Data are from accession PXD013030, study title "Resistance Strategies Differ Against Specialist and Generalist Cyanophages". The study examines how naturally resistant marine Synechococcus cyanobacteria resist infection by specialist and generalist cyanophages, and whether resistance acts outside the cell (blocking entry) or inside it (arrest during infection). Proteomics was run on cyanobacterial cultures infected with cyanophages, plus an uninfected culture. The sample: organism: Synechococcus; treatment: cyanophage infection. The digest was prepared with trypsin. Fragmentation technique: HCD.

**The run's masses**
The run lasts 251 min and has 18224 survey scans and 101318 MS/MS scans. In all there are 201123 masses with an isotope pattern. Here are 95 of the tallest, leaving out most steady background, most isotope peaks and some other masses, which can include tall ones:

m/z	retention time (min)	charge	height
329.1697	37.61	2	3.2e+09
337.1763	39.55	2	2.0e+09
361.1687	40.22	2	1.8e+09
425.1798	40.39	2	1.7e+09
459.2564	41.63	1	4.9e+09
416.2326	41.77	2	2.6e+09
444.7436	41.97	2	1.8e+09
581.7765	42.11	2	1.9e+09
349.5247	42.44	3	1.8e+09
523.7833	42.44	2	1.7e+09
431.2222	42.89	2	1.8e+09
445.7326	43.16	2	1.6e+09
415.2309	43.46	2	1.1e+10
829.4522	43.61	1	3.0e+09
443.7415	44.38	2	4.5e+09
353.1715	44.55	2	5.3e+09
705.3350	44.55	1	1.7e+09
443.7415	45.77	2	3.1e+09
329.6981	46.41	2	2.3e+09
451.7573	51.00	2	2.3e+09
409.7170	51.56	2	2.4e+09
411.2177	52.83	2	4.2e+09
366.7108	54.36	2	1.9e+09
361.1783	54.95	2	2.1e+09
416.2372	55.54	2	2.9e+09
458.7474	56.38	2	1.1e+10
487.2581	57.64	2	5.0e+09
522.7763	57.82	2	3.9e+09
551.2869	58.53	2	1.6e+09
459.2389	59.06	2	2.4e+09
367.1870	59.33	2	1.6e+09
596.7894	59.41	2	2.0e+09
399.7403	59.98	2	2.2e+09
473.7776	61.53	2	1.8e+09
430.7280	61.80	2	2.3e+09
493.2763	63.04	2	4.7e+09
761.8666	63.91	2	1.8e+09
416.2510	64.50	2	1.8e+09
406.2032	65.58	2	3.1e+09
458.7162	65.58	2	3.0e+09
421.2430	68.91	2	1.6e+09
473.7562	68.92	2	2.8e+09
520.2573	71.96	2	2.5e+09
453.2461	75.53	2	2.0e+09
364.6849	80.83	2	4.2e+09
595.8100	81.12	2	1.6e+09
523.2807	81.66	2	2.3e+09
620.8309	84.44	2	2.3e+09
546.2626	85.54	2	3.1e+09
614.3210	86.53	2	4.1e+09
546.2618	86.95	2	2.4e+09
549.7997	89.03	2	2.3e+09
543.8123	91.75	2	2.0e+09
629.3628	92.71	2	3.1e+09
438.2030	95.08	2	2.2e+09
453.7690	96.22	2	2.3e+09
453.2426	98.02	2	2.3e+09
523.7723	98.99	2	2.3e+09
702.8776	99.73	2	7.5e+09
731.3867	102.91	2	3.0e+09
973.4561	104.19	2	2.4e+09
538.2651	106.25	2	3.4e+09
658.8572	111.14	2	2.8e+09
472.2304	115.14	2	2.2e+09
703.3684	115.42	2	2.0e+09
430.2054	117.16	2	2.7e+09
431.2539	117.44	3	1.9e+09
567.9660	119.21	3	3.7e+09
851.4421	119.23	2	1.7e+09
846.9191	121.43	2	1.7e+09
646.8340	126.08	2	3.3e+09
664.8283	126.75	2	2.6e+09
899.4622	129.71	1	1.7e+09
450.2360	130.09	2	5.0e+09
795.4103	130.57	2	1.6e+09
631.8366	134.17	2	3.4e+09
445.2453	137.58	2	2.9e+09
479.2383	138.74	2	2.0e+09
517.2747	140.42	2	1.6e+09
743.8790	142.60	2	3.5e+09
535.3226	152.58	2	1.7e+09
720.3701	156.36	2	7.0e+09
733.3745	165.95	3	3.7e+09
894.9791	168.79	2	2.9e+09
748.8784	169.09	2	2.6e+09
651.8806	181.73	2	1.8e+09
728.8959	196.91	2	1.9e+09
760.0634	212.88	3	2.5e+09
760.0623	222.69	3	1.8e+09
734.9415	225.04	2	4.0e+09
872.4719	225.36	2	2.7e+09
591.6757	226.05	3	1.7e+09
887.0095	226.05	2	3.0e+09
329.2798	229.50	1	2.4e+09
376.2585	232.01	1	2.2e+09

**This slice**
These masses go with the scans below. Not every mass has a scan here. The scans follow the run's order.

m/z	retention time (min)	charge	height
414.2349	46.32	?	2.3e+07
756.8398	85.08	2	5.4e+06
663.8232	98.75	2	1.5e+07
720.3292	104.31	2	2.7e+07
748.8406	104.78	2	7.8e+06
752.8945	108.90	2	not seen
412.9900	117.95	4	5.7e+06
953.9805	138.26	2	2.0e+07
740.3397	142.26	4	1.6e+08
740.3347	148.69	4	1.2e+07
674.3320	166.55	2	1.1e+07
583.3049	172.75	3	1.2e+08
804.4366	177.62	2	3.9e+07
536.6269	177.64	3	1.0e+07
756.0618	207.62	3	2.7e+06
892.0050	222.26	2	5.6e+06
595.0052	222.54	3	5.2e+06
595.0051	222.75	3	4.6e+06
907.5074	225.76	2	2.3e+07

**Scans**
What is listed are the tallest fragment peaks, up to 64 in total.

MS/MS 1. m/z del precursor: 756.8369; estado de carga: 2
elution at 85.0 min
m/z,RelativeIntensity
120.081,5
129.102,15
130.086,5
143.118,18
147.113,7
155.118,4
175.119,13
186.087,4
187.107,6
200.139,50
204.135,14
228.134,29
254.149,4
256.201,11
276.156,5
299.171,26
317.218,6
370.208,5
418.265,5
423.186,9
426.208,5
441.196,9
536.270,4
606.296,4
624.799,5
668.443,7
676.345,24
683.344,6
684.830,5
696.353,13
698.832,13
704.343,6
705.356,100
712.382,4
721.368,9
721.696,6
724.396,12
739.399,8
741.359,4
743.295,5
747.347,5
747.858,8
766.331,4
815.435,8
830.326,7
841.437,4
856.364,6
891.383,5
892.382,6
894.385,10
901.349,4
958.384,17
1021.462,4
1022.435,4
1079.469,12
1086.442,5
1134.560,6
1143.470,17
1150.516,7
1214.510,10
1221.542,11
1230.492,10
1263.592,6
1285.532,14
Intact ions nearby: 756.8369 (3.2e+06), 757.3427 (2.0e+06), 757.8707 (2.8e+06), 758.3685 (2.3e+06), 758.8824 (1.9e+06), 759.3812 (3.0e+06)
Fragment ions: y1 +R at 175.119, y6 at 743.295, y7 +S at 830.326, y9 +GA at 958.384, y10 +Q at 1086.442, y11 +G at 1143.470, y12 +A at 1214.510, y13 +A at 1285.532, b2 +(cam)-GI at 228.134, b3 +A at 299.171, b4 +A at 370.208, b8 at 683.344, y7-CH4SO at 766.331, y9-CH4SO at 894.385, y11-CH4SO at 1079.469, y13-CH4SO at 1221.542, a2 at 200.139, imm. F at 120.081
Peptide call: (cam)-GIAAGQGASC(cam)GFGM(ox)R (prob. 70%)

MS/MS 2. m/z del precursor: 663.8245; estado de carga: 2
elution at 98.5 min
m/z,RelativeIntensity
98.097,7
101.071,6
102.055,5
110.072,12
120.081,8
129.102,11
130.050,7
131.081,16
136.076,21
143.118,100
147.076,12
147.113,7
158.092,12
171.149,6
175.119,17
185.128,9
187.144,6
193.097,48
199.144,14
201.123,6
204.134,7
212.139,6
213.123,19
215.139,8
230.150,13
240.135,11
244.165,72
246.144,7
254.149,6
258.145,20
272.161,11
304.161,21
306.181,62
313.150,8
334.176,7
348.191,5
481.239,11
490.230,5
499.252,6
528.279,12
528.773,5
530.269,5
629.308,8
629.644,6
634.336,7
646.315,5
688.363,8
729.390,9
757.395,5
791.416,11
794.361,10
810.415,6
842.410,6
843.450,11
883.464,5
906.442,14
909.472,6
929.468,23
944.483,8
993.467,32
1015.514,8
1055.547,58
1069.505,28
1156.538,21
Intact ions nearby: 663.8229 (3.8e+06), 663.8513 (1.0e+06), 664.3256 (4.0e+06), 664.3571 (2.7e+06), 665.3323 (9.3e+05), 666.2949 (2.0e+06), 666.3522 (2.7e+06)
Fragment ions: y1 +R at 175.119, y2 +E at 304.161, y6 at 688.363, y9 +GTM(ox) at 993.467, b2 +(cam)-YL at 334.176, y1-NH3 at 158.092, y9-CH4SO at 929.468, b6-CH4SO at 646.315, a1 at 193.097, a2 at 306.181, internal LGT-H2O at 254.149, internal LGT at 272.161, imm. E at 102.055, imm. Y at 136.076
Peptide call: (cam)-YLGTM(ox)AVVDER (prob. 40%)

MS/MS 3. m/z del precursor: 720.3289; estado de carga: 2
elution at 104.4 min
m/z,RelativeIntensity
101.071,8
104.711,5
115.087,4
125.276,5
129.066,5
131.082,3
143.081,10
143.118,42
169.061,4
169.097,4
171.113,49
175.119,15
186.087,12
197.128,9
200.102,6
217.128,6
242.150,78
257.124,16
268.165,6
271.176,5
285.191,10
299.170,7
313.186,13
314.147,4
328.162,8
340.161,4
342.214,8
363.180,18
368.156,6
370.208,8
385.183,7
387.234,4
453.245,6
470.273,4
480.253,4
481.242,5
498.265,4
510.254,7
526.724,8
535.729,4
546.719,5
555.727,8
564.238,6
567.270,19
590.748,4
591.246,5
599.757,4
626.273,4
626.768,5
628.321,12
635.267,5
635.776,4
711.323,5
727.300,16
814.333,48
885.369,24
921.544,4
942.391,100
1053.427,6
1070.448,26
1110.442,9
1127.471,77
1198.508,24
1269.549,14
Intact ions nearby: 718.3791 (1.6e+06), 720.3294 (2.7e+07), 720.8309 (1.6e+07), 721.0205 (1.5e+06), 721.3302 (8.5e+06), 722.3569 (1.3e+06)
Fragment ions: y1 +R at 175.119, y3 +GM at 363.180, y5 +GF at 567.270, y6 +C(cam) at 727.300, y7 +S at 814.333, y8 +A at 885.369, y9 +G at 942.391, y10 +Q at 1070.448, y10^2 at 535.729, y11 +G at 1127.471, y11^2 at 564.238, y12 +A at 1198.508, y12^2 at 599.757, y13 +A at 1269.549, b2 +GI at 171.113, b3 +A at 242.150, b4 +A at 313.186, b5 +G at 370.208, b6 +Q at 498.265, y10-NH3 at 1053.427, y10-H2O^2 at 526.724, y11-NH3 at 1110.442, y11-NH3^2 at 555.727, y12-H2O^2 at 590.748, y12-NH3^2 at 591.246, y13-H2O^2 at 626.273, y13-NH3^2 at 626.768, b6-H2O at 480.253, b6-NH3 at 481.242, a2 at 143.118, a4 at 285.191, a5 at 342.214, a6 at 470.273, p-H2O^2 at 711.323, internal AA-CO at 115.087, internal AG at 129.066, internal AA at 143.081, internal GQ at 186.087, internal AAG at 200.102, internal AGQ at 257.124, internal AGQG at 314.147, internal AAGQ at 328.162, imm. Q at 101.071
Peptide call: GIAAGQGASC(cam)GFGMR (prob. 99%)

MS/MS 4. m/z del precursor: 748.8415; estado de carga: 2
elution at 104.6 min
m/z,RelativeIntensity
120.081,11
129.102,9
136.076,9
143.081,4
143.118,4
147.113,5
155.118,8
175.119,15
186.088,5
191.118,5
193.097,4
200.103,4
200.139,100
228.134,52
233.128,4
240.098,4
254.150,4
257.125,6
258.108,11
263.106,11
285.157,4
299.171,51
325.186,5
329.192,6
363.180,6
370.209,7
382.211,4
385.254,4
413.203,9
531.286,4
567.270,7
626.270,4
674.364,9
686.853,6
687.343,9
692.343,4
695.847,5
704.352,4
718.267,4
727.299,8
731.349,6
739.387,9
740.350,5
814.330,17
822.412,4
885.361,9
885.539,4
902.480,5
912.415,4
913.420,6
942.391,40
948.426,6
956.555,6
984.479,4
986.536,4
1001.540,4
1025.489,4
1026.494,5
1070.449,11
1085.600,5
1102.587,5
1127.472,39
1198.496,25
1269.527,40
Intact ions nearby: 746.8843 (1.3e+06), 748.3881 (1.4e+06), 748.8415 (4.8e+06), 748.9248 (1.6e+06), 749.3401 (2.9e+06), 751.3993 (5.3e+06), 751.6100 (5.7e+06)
Compared with scan 3, the neutral mass is about 57.03 Da heavier. Shared peaks include that scan's y1, y3, y5, y6, y7, y9, y10 and y11. Moved by the same mass: that scan's b2 to 228.134, b3 to 299.171, b4 to 370.209.
Fragment ions: y1 +R at 175.119, y3 +GM at 363.180, y5 +GF at 567.270, y6 +C(cam) at 727.299, y7 +S at 814.330, y9 +GA at 942.391, y10 +Q at 1070.449, y11 +G at 1127.472, b2 +(cam)-GI at 228.134, b3 +A at 299.171, b4 +A at 370.209, y13-H2O^2 at 626.270, a2 at 200.139, internal AA at 143.081, internal GQ at 186.088, internal AAG at 200.103, internal AGQ at 257.125, imm. F at 120.081
Peptide call: (cam)-GIAAGQGASC(cam)GFGMR (prob. 70%)

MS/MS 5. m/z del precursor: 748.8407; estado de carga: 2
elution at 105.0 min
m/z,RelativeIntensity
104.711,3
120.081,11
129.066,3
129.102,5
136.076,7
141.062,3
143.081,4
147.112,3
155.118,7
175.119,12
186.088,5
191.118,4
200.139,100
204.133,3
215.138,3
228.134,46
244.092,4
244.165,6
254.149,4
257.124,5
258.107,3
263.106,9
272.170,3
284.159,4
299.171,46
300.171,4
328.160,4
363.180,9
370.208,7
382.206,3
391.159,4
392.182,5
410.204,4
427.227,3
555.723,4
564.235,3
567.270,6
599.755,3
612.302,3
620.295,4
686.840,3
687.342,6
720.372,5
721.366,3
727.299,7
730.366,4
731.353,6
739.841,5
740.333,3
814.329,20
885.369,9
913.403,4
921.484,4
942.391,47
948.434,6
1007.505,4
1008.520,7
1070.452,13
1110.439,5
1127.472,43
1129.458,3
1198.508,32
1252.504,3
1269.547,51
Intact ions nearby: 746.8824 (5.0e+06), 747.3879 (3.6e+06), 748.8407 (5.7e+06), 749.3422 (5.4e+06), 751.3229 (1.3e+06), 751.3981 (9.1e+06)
Relative to scan 3, this peptide measures about 57.02 Da heavier. Recurring here: that scan's y8, y9, y10, y11, y11^2, y12, y12^2 and y13. Shifted by that mass: scan 3's b2 to 228.134, b3 to 299.171, b4 to 370.208, b5 to 427.227.
Fragment ions: y1 +R at 175.119, y3 +GM at 363.180, y5 +GF at 567.270, y6 +C(cam) at 727.299, y7 +S at 814.329, y8 +A at 885.369, y9 +G at 942.391, y10 +Q at 1070.452, y11 +G at 1127.472, y11^2 at 564.235, y12 +A at 1198.508, y12^2 at 599.755, y13 +A at 1269.547, b2 +(cam)-GI at 228.134, b3 +A at 299.171, b4 +A at 370.208, b5 +G at 427.227, y11-NH3 at 1110.439, y11-NH3^2 at 555.723, a2 at 200.139, p-H2O^2 at 739.841, p-NH3^2 at 740.333, internal AG at 129.066, internal AA at 143.081, internal GQ at 186.088, internal AGQ at 257.124, internal AAGQ at 328.160, imm. F at 120.081
Peptide call: (cam)-GIAAGQGASC(cam)GFGMR (prob. 65%)

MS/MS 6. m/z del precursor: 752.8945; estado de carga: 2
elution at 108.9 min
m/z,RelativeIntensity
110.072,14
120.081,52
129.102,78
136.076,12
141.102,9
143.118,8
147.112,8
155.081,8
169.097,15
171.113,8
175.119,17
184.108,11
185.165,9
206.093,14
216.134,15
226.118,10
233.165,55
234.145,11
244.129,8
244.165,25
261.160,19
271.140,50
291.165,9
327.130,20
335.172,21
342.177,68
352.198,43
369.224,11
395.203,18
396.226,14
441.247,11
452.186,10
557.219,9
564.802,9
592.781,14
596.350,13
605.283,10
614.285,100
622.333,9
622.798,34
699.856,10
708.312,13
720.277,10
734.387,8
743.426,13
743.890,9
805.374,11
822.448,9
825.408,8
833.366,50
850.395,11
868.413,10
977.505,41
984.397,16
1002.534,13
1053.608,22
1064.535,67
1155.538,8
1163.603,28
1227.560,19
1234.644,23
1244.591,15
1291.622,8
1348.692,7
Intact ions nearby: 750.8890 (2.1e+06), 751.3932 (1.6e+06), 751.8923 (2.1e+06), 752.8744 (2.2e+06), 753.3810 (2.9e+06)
Fragment ions: y1 +R at 175.119, y8 at 977.505, y9 +S at 1064.535, y10 +V at 1163.603, y11 +A at 1234.644, y12 +N at 1348.692, b2 +(cam)-VN at 271.140, b3 +A at 342.177, b4 +V at 441.247, a1 at 129.102, p-H2O^2 at 743.890, imm. Y at 136.076
Peptide call: (cam)-VNAVSPTYAQEIR (prob. 85%)

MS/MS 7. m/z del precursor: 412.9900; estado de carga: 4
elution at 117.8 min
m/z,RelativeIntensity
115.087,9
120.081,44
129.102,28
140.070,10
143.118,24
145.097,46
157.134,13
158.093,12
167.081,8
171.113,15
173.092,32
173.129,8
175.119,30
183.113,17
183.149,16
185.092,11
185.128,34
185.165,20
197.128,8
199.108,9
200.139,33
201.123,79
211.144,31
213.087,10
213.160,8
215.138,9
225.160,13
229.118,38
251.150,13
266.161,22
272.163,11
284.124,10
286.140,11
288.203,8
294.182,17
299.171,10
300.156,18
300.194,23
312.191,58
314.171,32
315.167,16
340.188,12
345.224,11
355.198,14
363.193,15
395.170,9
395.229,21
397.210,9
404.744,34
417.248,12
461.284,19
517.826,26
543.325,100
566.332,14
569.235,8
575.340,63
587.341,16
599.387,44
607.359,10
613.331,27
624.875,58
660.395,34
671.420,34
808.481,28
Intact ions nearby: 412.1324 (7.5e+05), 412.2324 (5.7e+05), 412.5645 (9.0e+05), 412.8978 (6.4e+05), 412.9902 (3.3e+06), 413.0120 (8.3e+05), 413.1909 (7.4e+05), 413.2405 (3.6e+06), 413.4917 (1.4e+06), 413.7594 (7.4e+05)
Fragment ions: y1 +R at 175.119, y2 +I at 288.203, y3 +G at 345.224, y5 +PT at 543.325, y5^2 at 272.163, y6 +K at 671.420, y7 +H at 808.481, y7^2 at 404.744, y8^2 +L at 461.284, y9^2 +L at 517.826, y10^2 +D at 575.340, y11^2 +V at 624.875, y12^2 +A at 660.395, b2 +VE at 229.118, y1-NH3 at 158.093, y10-H2O^2 at 566.332, a2 at 201.123, internal AV-CO at 143.118, internal TA-CO at 145.097, internal AV at 171.113, internal TA at 173.092, internal PT at 199.108, internal LH at 251.150, internal HK at 266.161, internal AVD at 286.140
Peptide call: VETAVDLLHKPTGIR (prob. 99%)

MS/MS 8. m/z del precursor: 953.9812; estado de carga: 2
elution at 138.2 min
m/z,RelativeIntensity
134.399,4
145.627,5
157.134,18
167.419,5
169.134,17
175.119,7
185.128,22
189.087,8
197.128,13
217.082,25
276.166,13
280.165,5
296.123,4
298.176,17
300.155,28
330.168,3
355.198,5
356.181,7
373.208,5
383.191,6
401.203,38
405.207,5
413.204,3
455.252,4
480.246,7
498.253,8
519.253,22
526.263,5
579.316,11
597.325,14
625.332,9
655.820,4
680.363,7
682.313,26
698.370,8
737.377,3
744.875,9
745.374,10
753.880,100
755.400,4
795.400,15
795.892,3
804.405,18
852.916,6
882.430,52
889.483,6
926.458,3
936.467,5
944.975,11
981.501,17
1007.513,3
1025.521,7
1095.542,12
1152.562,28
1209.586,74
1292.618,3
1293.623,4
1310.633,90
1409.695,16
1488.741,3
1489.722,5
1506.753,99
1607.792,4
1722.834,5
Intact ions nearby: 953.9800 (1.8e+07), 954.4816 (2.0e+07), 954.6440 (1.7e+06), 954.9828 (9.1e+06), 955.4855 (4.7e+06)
Fragment ions: y1 +R at 175.119, y2 +T at 276.166, y3 +E at 405.207, y4 +N at 519.253, y5 +Y at 682.313, y6 +L at 795.400, y7 +S at 882.430, y8 +V at 981.501, y9 +N at 1095.542, y10 +G at 1152.562, y11 +G at 1209.586, y12 +T at 1310.633, y12^2 at 655.820, y13 +V at 1409.695, y14 +P at 1506.753, y14^2 at 753.880, y15 +T at 1607.792, y15^2 at 804.405, y16 +N(deam) at 1722.834, b2 +AL at 185.128, b3 +N(deam) at 300.155, b4 +T at 401.203, b5 +P at 498.253, b6 +V at 597.325, b7 +T at 698.370, b8 +G at 755.400, b10 +GN at 926.458, b11 +V at 1025.521, y12-H2O at 1292.618, y14-H2O at 1488.741, y14-NH3 at 1489.722, y14-H2O^2 at 744.875, y14-NH3^2 at 745.374, y15-NH3^2 at 795.892, y16-H2O^2 at 852.916, b4-H2O at 383.191, b5-H2O at 480.246, b6-H2O at 579.316, b7-H2O at 680.363, b8-H2O at 737.377, b11-H2O at 1007.513, a2 at 157.134, a4 at 373.208, p-H2O^2 at 944.975, internal PV-CO at 169.134, internal N(deam)T-CO at 189.087, internal PV at 197.128, internal N(deam)T at 217.082, internal TPV-H2O at 280.165, internal TPV at 298.176, internal LN(deam)T at 330.168, internal PVTG at 355.198, internal N(deam)TPV at 413.204, internal PVTGGN at 526.263, y12-H2O M+1 at 1293.623
Peptide call: ALN(deam)TPVTGGNVSLYNETR (prob. 99%)

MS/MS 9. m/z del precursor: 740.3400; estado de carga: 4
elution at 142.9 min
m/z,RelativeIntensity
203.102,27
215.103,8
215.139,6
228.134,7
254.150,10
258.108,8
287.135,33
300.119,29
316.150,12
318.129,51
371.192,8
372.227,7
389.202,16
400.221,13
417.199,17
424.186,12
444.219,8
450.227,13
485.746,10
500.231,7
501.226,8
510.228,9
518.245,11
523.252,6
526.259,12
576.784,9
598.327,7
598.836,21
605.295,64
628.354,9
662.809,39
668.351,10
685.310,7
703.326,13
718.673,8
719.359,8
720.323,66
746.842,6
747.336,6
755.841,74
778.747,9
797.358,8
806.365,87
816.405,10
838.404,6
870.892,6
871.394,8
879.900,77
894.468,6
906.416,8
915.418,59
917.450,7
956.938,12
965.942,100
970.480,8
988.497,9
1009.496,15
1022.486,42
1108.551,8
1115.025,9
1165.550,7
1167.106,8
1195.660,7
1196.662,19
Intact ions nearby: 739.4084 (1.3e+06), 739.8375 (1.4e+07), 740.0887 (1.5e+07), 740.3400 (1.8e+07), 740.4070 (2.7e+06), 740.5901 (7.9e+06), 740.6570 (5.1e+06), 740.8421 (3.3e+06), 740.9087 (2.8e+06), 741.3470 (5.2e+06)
Fragment ions: b2 +TT at 203.102, b3 +D at 318.129, b4 +V at 417.199, b5 +T at 518.245, b7 +GQ at 703.326, b8 +I at 816.405, b9 +T at 917.450, b10 +A at 988.497, b3-H2O at 300.119, b5-H2O at 500.231, b7-H2O at 685.310, b10-H2O at 970.480, a4 at 389.202
Peptide call: TTDVTGQITAFTADDGSDVEM(ox)VMPGDRI (prob. 45%) / TTDVTGQITAFTADDGSDVEMVM(ox)PGDRI (prob. 35%) / TTDVTGQITAFTADDGSDVEMVMP(ox)GDRI (prob. 5%)
Too few site-determining ions to place the modification firmly.

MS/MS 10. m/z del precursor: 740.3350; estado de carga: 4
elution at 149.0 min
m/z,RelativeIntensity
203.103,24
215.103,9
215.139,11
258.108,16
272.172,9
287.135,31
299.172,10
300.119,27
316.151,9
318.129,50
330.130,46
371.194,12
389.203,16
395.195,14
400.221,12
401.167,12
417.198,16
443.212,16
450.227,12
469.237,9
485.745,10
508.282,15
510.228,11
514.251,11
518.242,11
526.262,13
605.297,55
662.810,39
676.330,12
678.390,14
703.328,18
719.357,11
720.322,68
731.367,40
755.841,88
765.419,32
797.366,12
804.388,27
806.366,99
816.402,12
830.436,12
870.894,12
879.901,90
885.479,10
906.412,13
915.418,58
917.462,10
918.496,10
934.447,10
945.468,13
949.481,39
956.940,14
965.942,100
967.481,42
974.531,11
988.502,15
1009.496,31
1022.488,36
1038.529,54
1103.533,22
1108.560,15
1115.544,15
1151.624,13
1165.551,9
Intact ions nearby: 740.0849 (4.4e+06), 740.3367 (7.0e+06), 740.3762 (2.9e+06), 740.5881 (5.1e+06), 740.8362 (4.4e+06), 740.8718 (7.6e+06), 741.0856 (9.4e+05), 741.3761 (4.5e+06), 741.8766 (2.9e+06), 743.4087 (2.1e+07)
Fragment ions: y8 at 934.447, b2 +TT at 203.103, b3 +D at 318.129, b4 +V at 417.198, b5 +T at 518.242, b7 +GQ at 703.328, b8 +I at 816.402, b9 +T at 917.462, b10 +A at 988.502, b3-H2O at 300.119, a4 at 389.203
Peptide call: TTDVTGQITAFTADDGSDVEM(ox)VMPGDRI (prob. 30%) / TTDVTGQITAFTADDGSDVEMVM(ox)PGDRI (prob. 30%) / TTDVTGQITAFTADDGSDVEMVMP(ox)GDRI (prob. 5%)
Too few site-determining ions to place the modification firmly.

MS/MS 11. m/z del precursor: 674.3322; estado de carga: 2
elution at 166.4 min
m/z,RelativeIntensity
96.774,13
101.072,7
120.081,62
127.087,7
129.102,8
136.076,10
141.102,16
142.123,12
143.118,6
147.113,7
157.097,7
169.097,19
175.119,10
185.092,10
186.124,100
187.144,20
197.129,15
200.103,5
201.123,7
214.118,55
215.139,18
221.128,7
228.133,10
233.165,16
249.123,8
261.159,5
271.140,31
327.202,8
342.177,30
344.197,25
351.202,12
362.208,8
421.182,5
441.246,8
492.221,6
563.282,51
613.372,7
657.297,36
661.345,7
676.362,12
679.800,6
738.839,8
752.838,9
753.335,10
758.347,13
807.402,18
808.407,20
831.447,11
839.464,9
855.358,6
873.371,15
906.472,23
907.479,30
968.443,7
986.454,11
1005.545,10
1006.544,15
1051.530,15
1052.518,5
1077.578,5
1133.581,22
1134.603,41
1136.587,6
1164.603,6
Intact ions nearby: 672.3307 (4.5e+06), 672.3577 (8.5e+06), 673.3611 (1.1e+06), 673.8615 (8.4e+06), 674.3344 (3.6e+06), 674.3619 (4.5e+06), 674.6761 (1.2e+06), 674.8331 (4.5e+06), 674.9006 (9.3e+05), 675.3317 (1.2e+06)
Fragment ions: y6 at 657.297, y7 +T at 758.347, y8 +D at 873.371, y9 +L at 986.454, b2 +IT at 215.139, b3 +F at 362.208, y8-H2O at 855.358, y9-H2O at 968.443, b2-H2O at 197.129, b3-H2O at 344.197, a2 at 187.144, internal PGHE at 421.182, internal PGHEA at 492.221, imm. F at 120.081
Peptide call: ITFLDTPGHEAF (prob. 60%) / LTFLDTPGHEAF (prob. 30%)
Mass alone cannot separate the I and L versions.

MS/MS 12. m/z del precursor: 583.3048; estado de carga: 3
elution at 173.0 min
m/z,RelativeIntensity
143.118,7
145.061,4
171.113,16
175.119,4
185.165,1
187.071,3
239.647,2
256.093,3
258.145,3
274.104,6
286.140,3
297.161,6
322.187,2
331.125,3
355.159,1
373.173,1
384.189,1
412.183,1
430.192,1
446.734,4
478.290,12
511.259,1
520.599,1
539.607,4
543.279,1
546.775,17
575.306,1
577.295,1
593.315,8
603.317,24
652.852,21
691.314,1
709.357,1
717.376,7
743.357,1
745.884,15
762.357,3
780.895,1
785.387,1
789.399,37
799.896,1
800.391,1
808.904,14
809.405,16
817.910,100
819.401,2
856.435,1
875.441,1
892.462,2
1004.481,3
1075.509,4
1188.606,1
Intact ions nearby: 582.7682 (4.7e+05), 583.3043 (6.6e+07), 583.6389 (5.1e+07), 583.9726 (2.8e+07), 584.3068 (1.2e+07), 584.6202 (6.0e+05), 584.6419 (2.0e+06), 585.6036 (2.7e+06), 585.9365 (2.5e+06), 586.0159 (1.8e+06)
Fragment ions: no ion series assigned
Peptide call: no confident match

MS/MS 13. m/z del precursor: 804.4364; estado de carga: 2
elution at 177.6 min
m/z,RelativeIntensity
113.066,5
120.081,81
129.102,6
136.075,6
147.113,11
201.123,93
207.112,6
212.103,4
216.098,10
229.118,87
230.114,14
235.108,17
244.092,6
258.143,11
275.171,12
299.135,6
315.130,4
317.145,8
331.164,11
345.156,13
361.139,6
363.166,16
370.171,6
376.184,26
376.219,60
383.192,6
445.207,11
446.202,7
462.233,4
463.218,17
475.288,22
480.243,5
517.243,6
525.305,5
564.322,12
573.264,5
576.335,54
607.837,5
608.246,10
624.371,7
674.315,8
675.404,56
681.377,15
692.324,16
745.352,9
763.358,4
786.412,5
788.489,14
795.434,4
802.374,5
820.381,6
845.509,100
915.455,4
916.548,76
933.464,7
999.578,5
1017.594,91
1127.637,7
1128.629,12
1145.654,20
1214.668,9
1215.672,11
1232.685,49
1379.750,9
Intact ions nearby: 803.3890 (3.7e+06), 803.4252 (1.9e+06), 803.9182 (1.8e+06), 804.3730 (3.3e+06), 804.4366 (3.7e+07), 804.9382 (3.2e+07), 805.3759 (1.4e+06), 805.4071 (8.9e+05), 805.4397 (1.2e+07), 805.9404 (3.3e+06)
Fragment ions: y1 +K at 147.113, y2 +Q at 275.171, y3 +T at 376.219, y4 +V at 475.288, y5 +T at 576.335, y6 +V at 675.404, y7 +I at 788.489, y8 +G at 845.509, y9 +A at 916.548, y10 +T at 1017.594, y11 +Q at 1145.654, y12 +S at 1232.685, y13 +F at 1379.750, b2 +DI at 229.118, b3 +F at 376.184, b4 +S at 463.218, b6 +QT at 692.324, b7 +A at 763.358, b8 +G at 820.381, b9 +I at 933.464, y1-H2O at 129.102, y2-NH3 at 258.143, y10-H2O at 999.578, y11-H2O at 1127.637, y11-NH3 at 1128.629, y11-H2O^2 at 564.322, y12-H2O at 1214.668, y12-H2O^2 at 607.837, y13-H2O^2 at 681.377, b4-H2O at 445.207, b5-H2O at 573.264, b6-H2O at 674.315, b7-H2O at 745.352, b8-H2O at 802.374, b9-H2O at 915.455, a2 at 201.123, p-H2O^2 at 795.434, internal FS-CO at 207.112, internal QT-H2O at 212.103, internal SQ at 216.098, internal QT at 230.114, internal FS at 235.108, internal SQT-H2O at 299.135, internal SQT at 317.145, internal FSQ-H2O at 345.156, internal FSQ at 363.166, imm. F at 120.081, y12-H2O M+1 at 1215.672
Peptide call: DIFSQTAGIVTVTQK (prob. 99%)

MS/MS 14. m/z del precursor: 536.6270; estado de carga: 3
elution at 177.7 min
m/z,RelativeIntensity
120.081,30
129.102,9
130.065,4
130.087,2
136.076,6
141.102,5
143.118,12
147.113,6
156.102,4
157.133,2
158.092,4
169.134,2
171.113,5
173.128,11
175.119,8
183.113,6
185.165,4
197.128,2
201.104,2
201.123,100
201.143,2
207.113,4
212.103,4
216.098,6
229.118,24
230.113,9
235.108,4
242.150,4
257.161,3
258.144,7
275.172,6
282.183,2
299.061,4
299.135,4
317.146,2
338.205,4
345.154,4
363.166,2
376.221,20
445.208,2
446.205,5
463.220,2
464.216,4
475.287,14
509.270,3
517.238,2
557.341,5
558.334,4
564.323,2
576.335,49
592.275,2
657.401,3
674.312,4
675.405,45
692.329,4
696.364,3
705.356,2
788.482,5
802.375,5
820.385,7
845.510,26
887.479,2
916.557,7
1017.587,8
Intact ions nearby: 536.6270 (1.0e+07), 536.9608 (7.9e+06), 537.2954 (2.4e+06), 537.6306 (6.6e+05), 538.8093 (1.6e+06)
The same neutral mass as scan 13, at another charge and at about the same time. Recurring here: that scan's y2, y3, y4, y5, y6, y7, y8 and y10.
Fragment ions: y1 +K at 147.113, y2 +Q at 275.172, y3 +T at 376.221, y4 +V at 475.287, y5 +T at 576.335, y6 +V at 675.405, y6^2 at 338.205, y7 +I at 788.482, y8 +G at 845.510, y10 +TA at 1017.587, b2 +DI at 229.118, b4 +FS at 463.220, b6 +QT at 692.329, b8 +AG at 820.385, y1-H2O at 129.102, y1-NH3 at 130.087, y2-H2O at 257.161, y2-NH3 at 258.144, y6-H2O at 657.401, y11-H2O^2 at 564.323, b4-H2O at 445.208, b6-H2O at 674.312, b8-H2O at 802.375, a2 at 201.123, internal GI-CO at 143.118, internal GI at 171.113, internal FS-CO at 207.113, internal QT-H2O at 212.103, internal SQ at 216.098, internal QT at 230.113, internal FS at 235.108, internal AGI at 242.150, internal SQT-H2O at 299.135, internal SQT at 317.146, internal FSQ-H2O at 345.154, internal FSQ at 363.166, internal FSQT at 464.216, imm. F at 120.081
Peptide call: DIFSQTAGIVTVTQK (prob. 99%)

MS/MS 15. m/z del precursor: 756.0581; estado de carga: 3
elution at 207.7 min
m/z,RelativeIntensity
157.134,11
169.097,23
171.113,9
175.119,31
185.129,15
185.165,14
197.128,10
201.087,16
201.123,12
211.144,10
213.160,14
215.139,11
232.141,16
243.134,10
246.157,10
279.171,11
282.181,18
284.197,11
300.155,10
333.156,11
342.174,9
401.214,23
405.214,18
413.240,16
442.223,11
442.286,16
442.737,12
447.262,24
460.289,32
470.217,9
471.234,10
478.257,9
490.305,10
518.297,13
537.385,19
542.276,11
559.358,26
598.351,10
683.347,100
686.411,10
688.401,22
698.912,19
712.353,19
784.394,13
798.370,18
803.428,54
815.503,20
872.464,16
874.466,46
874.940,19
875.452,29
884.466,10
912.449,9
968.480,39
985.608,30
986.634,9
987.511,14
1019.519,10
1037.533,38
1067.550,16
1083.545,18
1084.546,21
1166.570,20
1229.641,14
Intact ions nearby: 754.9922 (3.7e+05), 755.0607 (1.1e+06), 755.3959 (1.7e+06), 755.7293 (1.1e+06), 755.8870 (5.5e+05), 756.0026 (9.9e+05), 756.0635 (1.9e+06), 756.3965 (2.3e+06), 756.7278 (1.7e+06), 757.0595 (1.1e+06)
Fragment ions: no ion series assigned
Peptide call: no reliable match

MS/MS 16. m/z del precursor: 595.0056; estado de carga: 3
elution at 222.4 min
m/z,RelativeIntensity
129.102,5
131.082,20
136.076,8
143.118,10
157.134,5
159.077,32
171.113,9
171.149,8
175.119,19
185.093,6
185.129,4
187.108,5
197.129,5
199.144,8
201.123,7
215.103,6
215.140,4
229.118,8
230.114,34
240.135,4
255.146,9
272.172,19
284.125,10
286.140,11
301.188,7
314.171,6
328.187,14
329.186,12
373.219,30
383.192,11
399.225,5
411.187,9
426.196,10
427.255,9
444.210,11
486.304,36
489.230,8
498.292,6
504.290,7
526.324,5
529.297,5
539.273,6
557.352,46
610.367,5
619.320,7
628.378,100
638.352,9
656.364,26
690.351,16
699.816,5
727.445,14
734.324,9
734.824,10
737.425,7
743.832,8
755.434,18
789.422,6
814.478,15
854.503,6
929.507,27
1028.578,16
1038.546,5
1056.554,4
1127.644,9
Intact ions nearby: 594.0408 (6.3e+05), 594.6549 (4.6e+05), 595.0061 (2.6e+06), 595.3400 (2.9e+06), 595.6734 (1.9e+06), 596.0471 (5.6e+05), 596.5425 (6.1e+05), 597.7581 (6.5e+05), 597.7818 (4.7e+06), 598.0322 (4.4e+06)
Fragment ions: y1 +R at 175.119, y2 +P at 272.172, y3 +T at 373.219, y4 +L at 486.304, y6 +AA at 628.378, y7 +V at 727.445, y8 +S at 814.478, y9 +D at 929.507, y10 +V at 1028.578, y11 +V at 1127.644, b2 +SA at 159.077, b3 +A at 230.114, b4 +V at 329.186, b5 +D at 444.210, b7 +IV at 656.364, b8 +V at 755.434, b9 +V at 854.503, b11 +DS at 1056.554, y2-NH3 at 255.146, y6-H2O at 610.367, y8-NH3^2 at 399.225, b5-H2O at 426.196, b7-H2O at 638.352, b8-H2O at 737.425, b11-H2O at 1038.546, a2 at 131.082, a4 at 301.188, internal AV-CO at 143.118, internal AL-CO at 157.134, internal AV at 171.113, internal VV-CO at 171.149, internal AL at 185.129, internal SV at 187.108, internal LT-H2O at 197.129, internal VV at 199.144, internal DI-CO at 201.123, internal VD at 215.103, internal LT at 215.140, internal DI at 229.118, internal AVD at 286.140, internal VVD at 314.171, internal VDI at 328.187, internal VDIV at 427.255
Peptide call: SAAVDIVVVDSVAALTPR (prob. 99%)

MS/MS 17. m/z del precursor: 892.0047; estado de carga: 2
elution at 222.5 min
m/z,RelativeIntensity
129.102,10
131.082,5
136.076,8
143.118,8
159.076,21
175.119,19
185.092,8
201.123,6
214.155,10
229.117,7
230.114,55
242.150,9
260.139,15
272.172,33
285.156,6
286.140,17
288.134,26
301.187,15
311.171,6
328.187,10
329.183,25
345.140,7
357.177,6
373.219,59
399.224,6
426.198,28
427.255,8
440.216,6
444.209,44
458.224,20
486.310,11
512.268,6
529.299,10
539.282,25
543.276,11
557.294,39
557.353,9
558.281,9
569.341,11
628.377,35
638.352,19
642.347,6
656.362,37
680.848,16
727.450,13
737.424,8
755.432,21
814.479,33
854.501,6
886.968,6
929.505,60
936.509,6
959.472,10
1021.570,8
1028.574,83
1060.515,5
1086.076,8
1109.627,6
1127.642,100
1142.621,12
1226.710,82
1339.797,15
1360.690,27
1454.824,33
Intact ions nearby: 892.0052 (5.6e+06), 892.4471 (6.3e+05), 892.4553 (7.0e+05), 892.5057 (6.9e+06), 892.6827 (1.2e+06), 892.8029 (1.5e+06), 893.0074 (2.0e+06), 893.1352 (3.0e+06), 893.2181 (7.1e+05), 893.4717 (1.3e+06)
The same neutral mass as scan 16, at another charge and at about the same time. The peaks in common include scan 16's y2, y3, y6, y7, y8, y9, y10 and y11.
Fragment ions: y1 +R at 175.119, y2 +P at 272.172, y3 +T at 373.219, y6 +AAL at 628.377, y7 +V at 727.450, y8 +S at 814.479, y9 +D at 929.505, y10 +V at 1028.574, y11 +V at 1127.642, y12 +V at 1226.710, y13 +I at 1339.797, y14 +D at 1454.824, b2 +SA at 159.076, b3 +A at 230.114, b4 +V at 329.183, b5 +D at 444.209, b6 +I at 557.294, b7 +V at 656.362, b8 +V at 755.432, b9 +V at 854.501, y11-H2O at 1109.627, b4-H2O at 311.171, b5-H2O at 426.198, b6-H2O at 539.282, b7-H2O at 638.352, b8-H2O at 737.424, a2 at 131.082, a4 at 301.187, a6 at 529.299, internal DI-CO at 201.123, internal DI at 229.117, internal AAV at 242.150, internal AVD at 286.140, internal VDI at 328.187, internal AAVD at 357.177, internal AVDI at 399.224, internal VDIV at 427.255
Peptide call: SAAVDIVVVDSVAALTPR (prob. 99%)

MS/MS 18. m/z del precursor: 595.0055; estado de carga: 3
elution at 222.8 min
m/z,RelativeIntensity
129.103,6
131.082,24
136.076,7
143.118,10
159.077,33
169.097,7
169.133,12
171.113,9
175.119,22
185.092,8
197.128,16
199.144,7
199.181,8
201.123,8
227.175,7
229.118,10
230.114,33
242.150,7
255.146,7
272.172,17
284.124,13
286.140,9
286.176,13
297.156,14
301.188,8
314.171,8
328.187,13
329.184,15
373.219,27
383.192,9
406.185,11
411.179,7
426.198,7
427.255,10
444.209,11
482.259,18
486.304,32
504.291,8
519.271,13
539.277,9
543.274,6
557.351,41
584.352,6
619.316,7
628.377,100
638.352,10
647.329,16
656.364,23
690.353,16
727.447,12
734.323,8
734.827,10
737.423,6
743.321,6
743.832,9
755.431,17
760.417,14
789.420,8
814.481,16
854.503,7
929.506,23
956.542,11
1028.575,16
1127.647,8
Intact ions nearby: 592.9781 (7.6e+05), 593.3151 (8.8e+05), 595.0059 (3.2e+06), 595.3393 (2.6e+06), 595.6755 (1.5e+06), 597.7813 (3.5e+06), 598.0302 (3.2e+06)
Same neutral mass as scan 17, at another charge and at about the same time. Recurring here: that scan's y2, y3, y6, y7, y8, y9, y10 and y11.
Fragment ions: y1 +R at 175.119, y2 +P at 272.172, y3 +T at 373.219, y4 +L at 486.304, y6 +AA at 628.377, y7 +V at 727.447, y8 +S at 814.481, y9 +D at 929.506, y10 +V at 1028.575, y11 +V at 1127.647, b2 +SA at 159.077, b3 +A at 230.114, b4 +V at 329.184, b5 +D at 444.209, b7 +IV at 656.364, b8 +V at 755.431, b9 +V at 854.503, y2-NH3 at 255.146, b5-H2O at 426.198, b7-H2O at 638.352, b8-H2O at 737.423, a2 at 131.082, a4 at 301.188, internal AV-CO at 143.118, internal AV at 171.113, internal VV at 199.144, internal DI-CO at 201.123, internal DI at 229.118, internal AAV at 242.150, internal AVD at 286.140, internal ALT at 286.176, internal VVD at 314.171, internal VDI at 328.187, internal VDIV at 427.255
Peptide call: SAAVDIVVVDSVAALTPR (prob. 99%)

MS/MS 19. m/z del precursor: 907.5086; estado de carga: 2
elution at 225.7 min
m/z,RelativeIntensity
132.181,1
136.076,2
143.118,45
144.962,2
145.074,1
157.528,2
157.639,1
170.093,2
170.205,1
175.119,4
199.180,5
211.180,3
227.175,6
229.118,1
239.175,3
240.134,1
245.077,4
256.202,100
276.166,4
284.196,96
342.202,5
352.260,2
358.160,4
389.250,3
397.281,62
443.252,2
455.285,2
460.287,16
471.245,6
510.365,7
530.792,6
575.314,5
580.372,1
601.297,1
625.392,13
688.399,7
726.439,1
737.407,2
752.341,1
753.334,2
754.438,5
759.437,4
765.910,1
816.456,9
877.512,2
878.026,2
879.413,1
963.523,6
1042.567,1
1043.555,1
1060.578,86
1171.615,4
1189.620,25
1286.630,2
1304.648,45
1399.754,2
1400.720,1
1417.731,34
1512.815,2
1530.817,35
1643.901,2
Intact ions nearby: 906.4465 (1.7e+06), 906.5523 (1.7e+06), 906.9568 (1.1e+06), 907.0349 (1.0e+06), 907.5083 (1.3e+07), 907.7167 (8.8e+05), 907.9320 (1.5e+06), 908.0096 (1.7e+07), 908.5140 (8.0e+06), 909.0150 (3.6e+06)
Fragment ions: y1 +R at 175.119, y2 +T at 276.166, y3 +L at 389.250, y4 +A at 460.287, y5 +D at 575.314, y6 +L at 688.399, y7 +A at 759.437, y8 +G at 816.456, y9 +F at 963.523, y10 +P at 1060.578, y10^2 at 530.792, y11 +E at 1189.620, y12 +D at 1304.648, y13 +L at 1417.731, y14 +L at 1530.817, y14^2 at 765.910, y15 +L at 1643.901, b2 +(cam)-LL at 284.196, b3 +L at 397.281, b4 +L at 510.365, b5 +D at 625.392, b6 +E at 754.438, y10-H2O at 1042.567, y10-NH3 at 1043.555, y11-H2O at 1171.615, y12-H2O at 1286.630, y14-H2O at 1512.815, a1 at 143.118, a2 at 256.202, a6 at 726.439, internal LL-CO at 199.180, internal LL at 227.175, internal LD at 229.118, internal DE at 245.077, internal LLD at 342.202, internal LDE at 358.160, internal LLLD at 455.285, internal LLDE at 471.245, internal PFGALD at 601.297
Peptide call: (cam)-LLLLDEPFGALDALTR (prob. 85%)

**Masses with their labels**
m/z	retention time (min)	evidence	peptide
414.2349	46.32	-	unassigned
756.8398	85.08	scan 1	(cam)-GIAAGQGASC(cam)GFGM(ox)R (uncertain)
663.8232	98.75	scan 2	(cam)-YLGTM(ox)AVVDER (only a guess)
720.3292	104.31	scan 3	GIAAGQGASC(cam)GFGMR
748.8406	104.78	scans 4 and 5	(cam)-GIAAGQGASC(cam)GFGMR (uncertain)
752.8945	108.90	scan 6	(cam)-VNAVSPTYAQEIR
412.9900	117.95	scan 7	VETAVDLLHKPTGIR
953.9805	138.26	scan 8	ALN(deam)TPVTGGNVSLYNETR
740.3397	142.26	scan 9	TTDVTGQITAFTADDGSDVEM(ox)VMPGDRI (site uncertain)
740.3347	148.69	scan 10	TTDVTGQITAFTADDGSDVEM(ox)VMPGDRI (only a guess)
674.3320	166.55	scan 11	ITFLDTPGHEAF (I or L uncertain)
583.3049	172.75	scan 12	unassigned
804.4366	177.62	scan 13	DIFSQTAGIVTVTQK
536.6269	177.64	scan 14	DIFSQTAGIVTVTQK
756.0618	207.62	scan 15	unassigned
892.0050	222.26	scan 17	SAAVDIVVVDSVAALTPR
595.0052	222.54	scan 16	SAAVDIVVVDSVAALTPR
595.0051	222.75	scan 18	SAAVDIVVVDSVAALTPR
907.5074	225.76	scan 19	(cam)-LLLLDEPFGALDALTR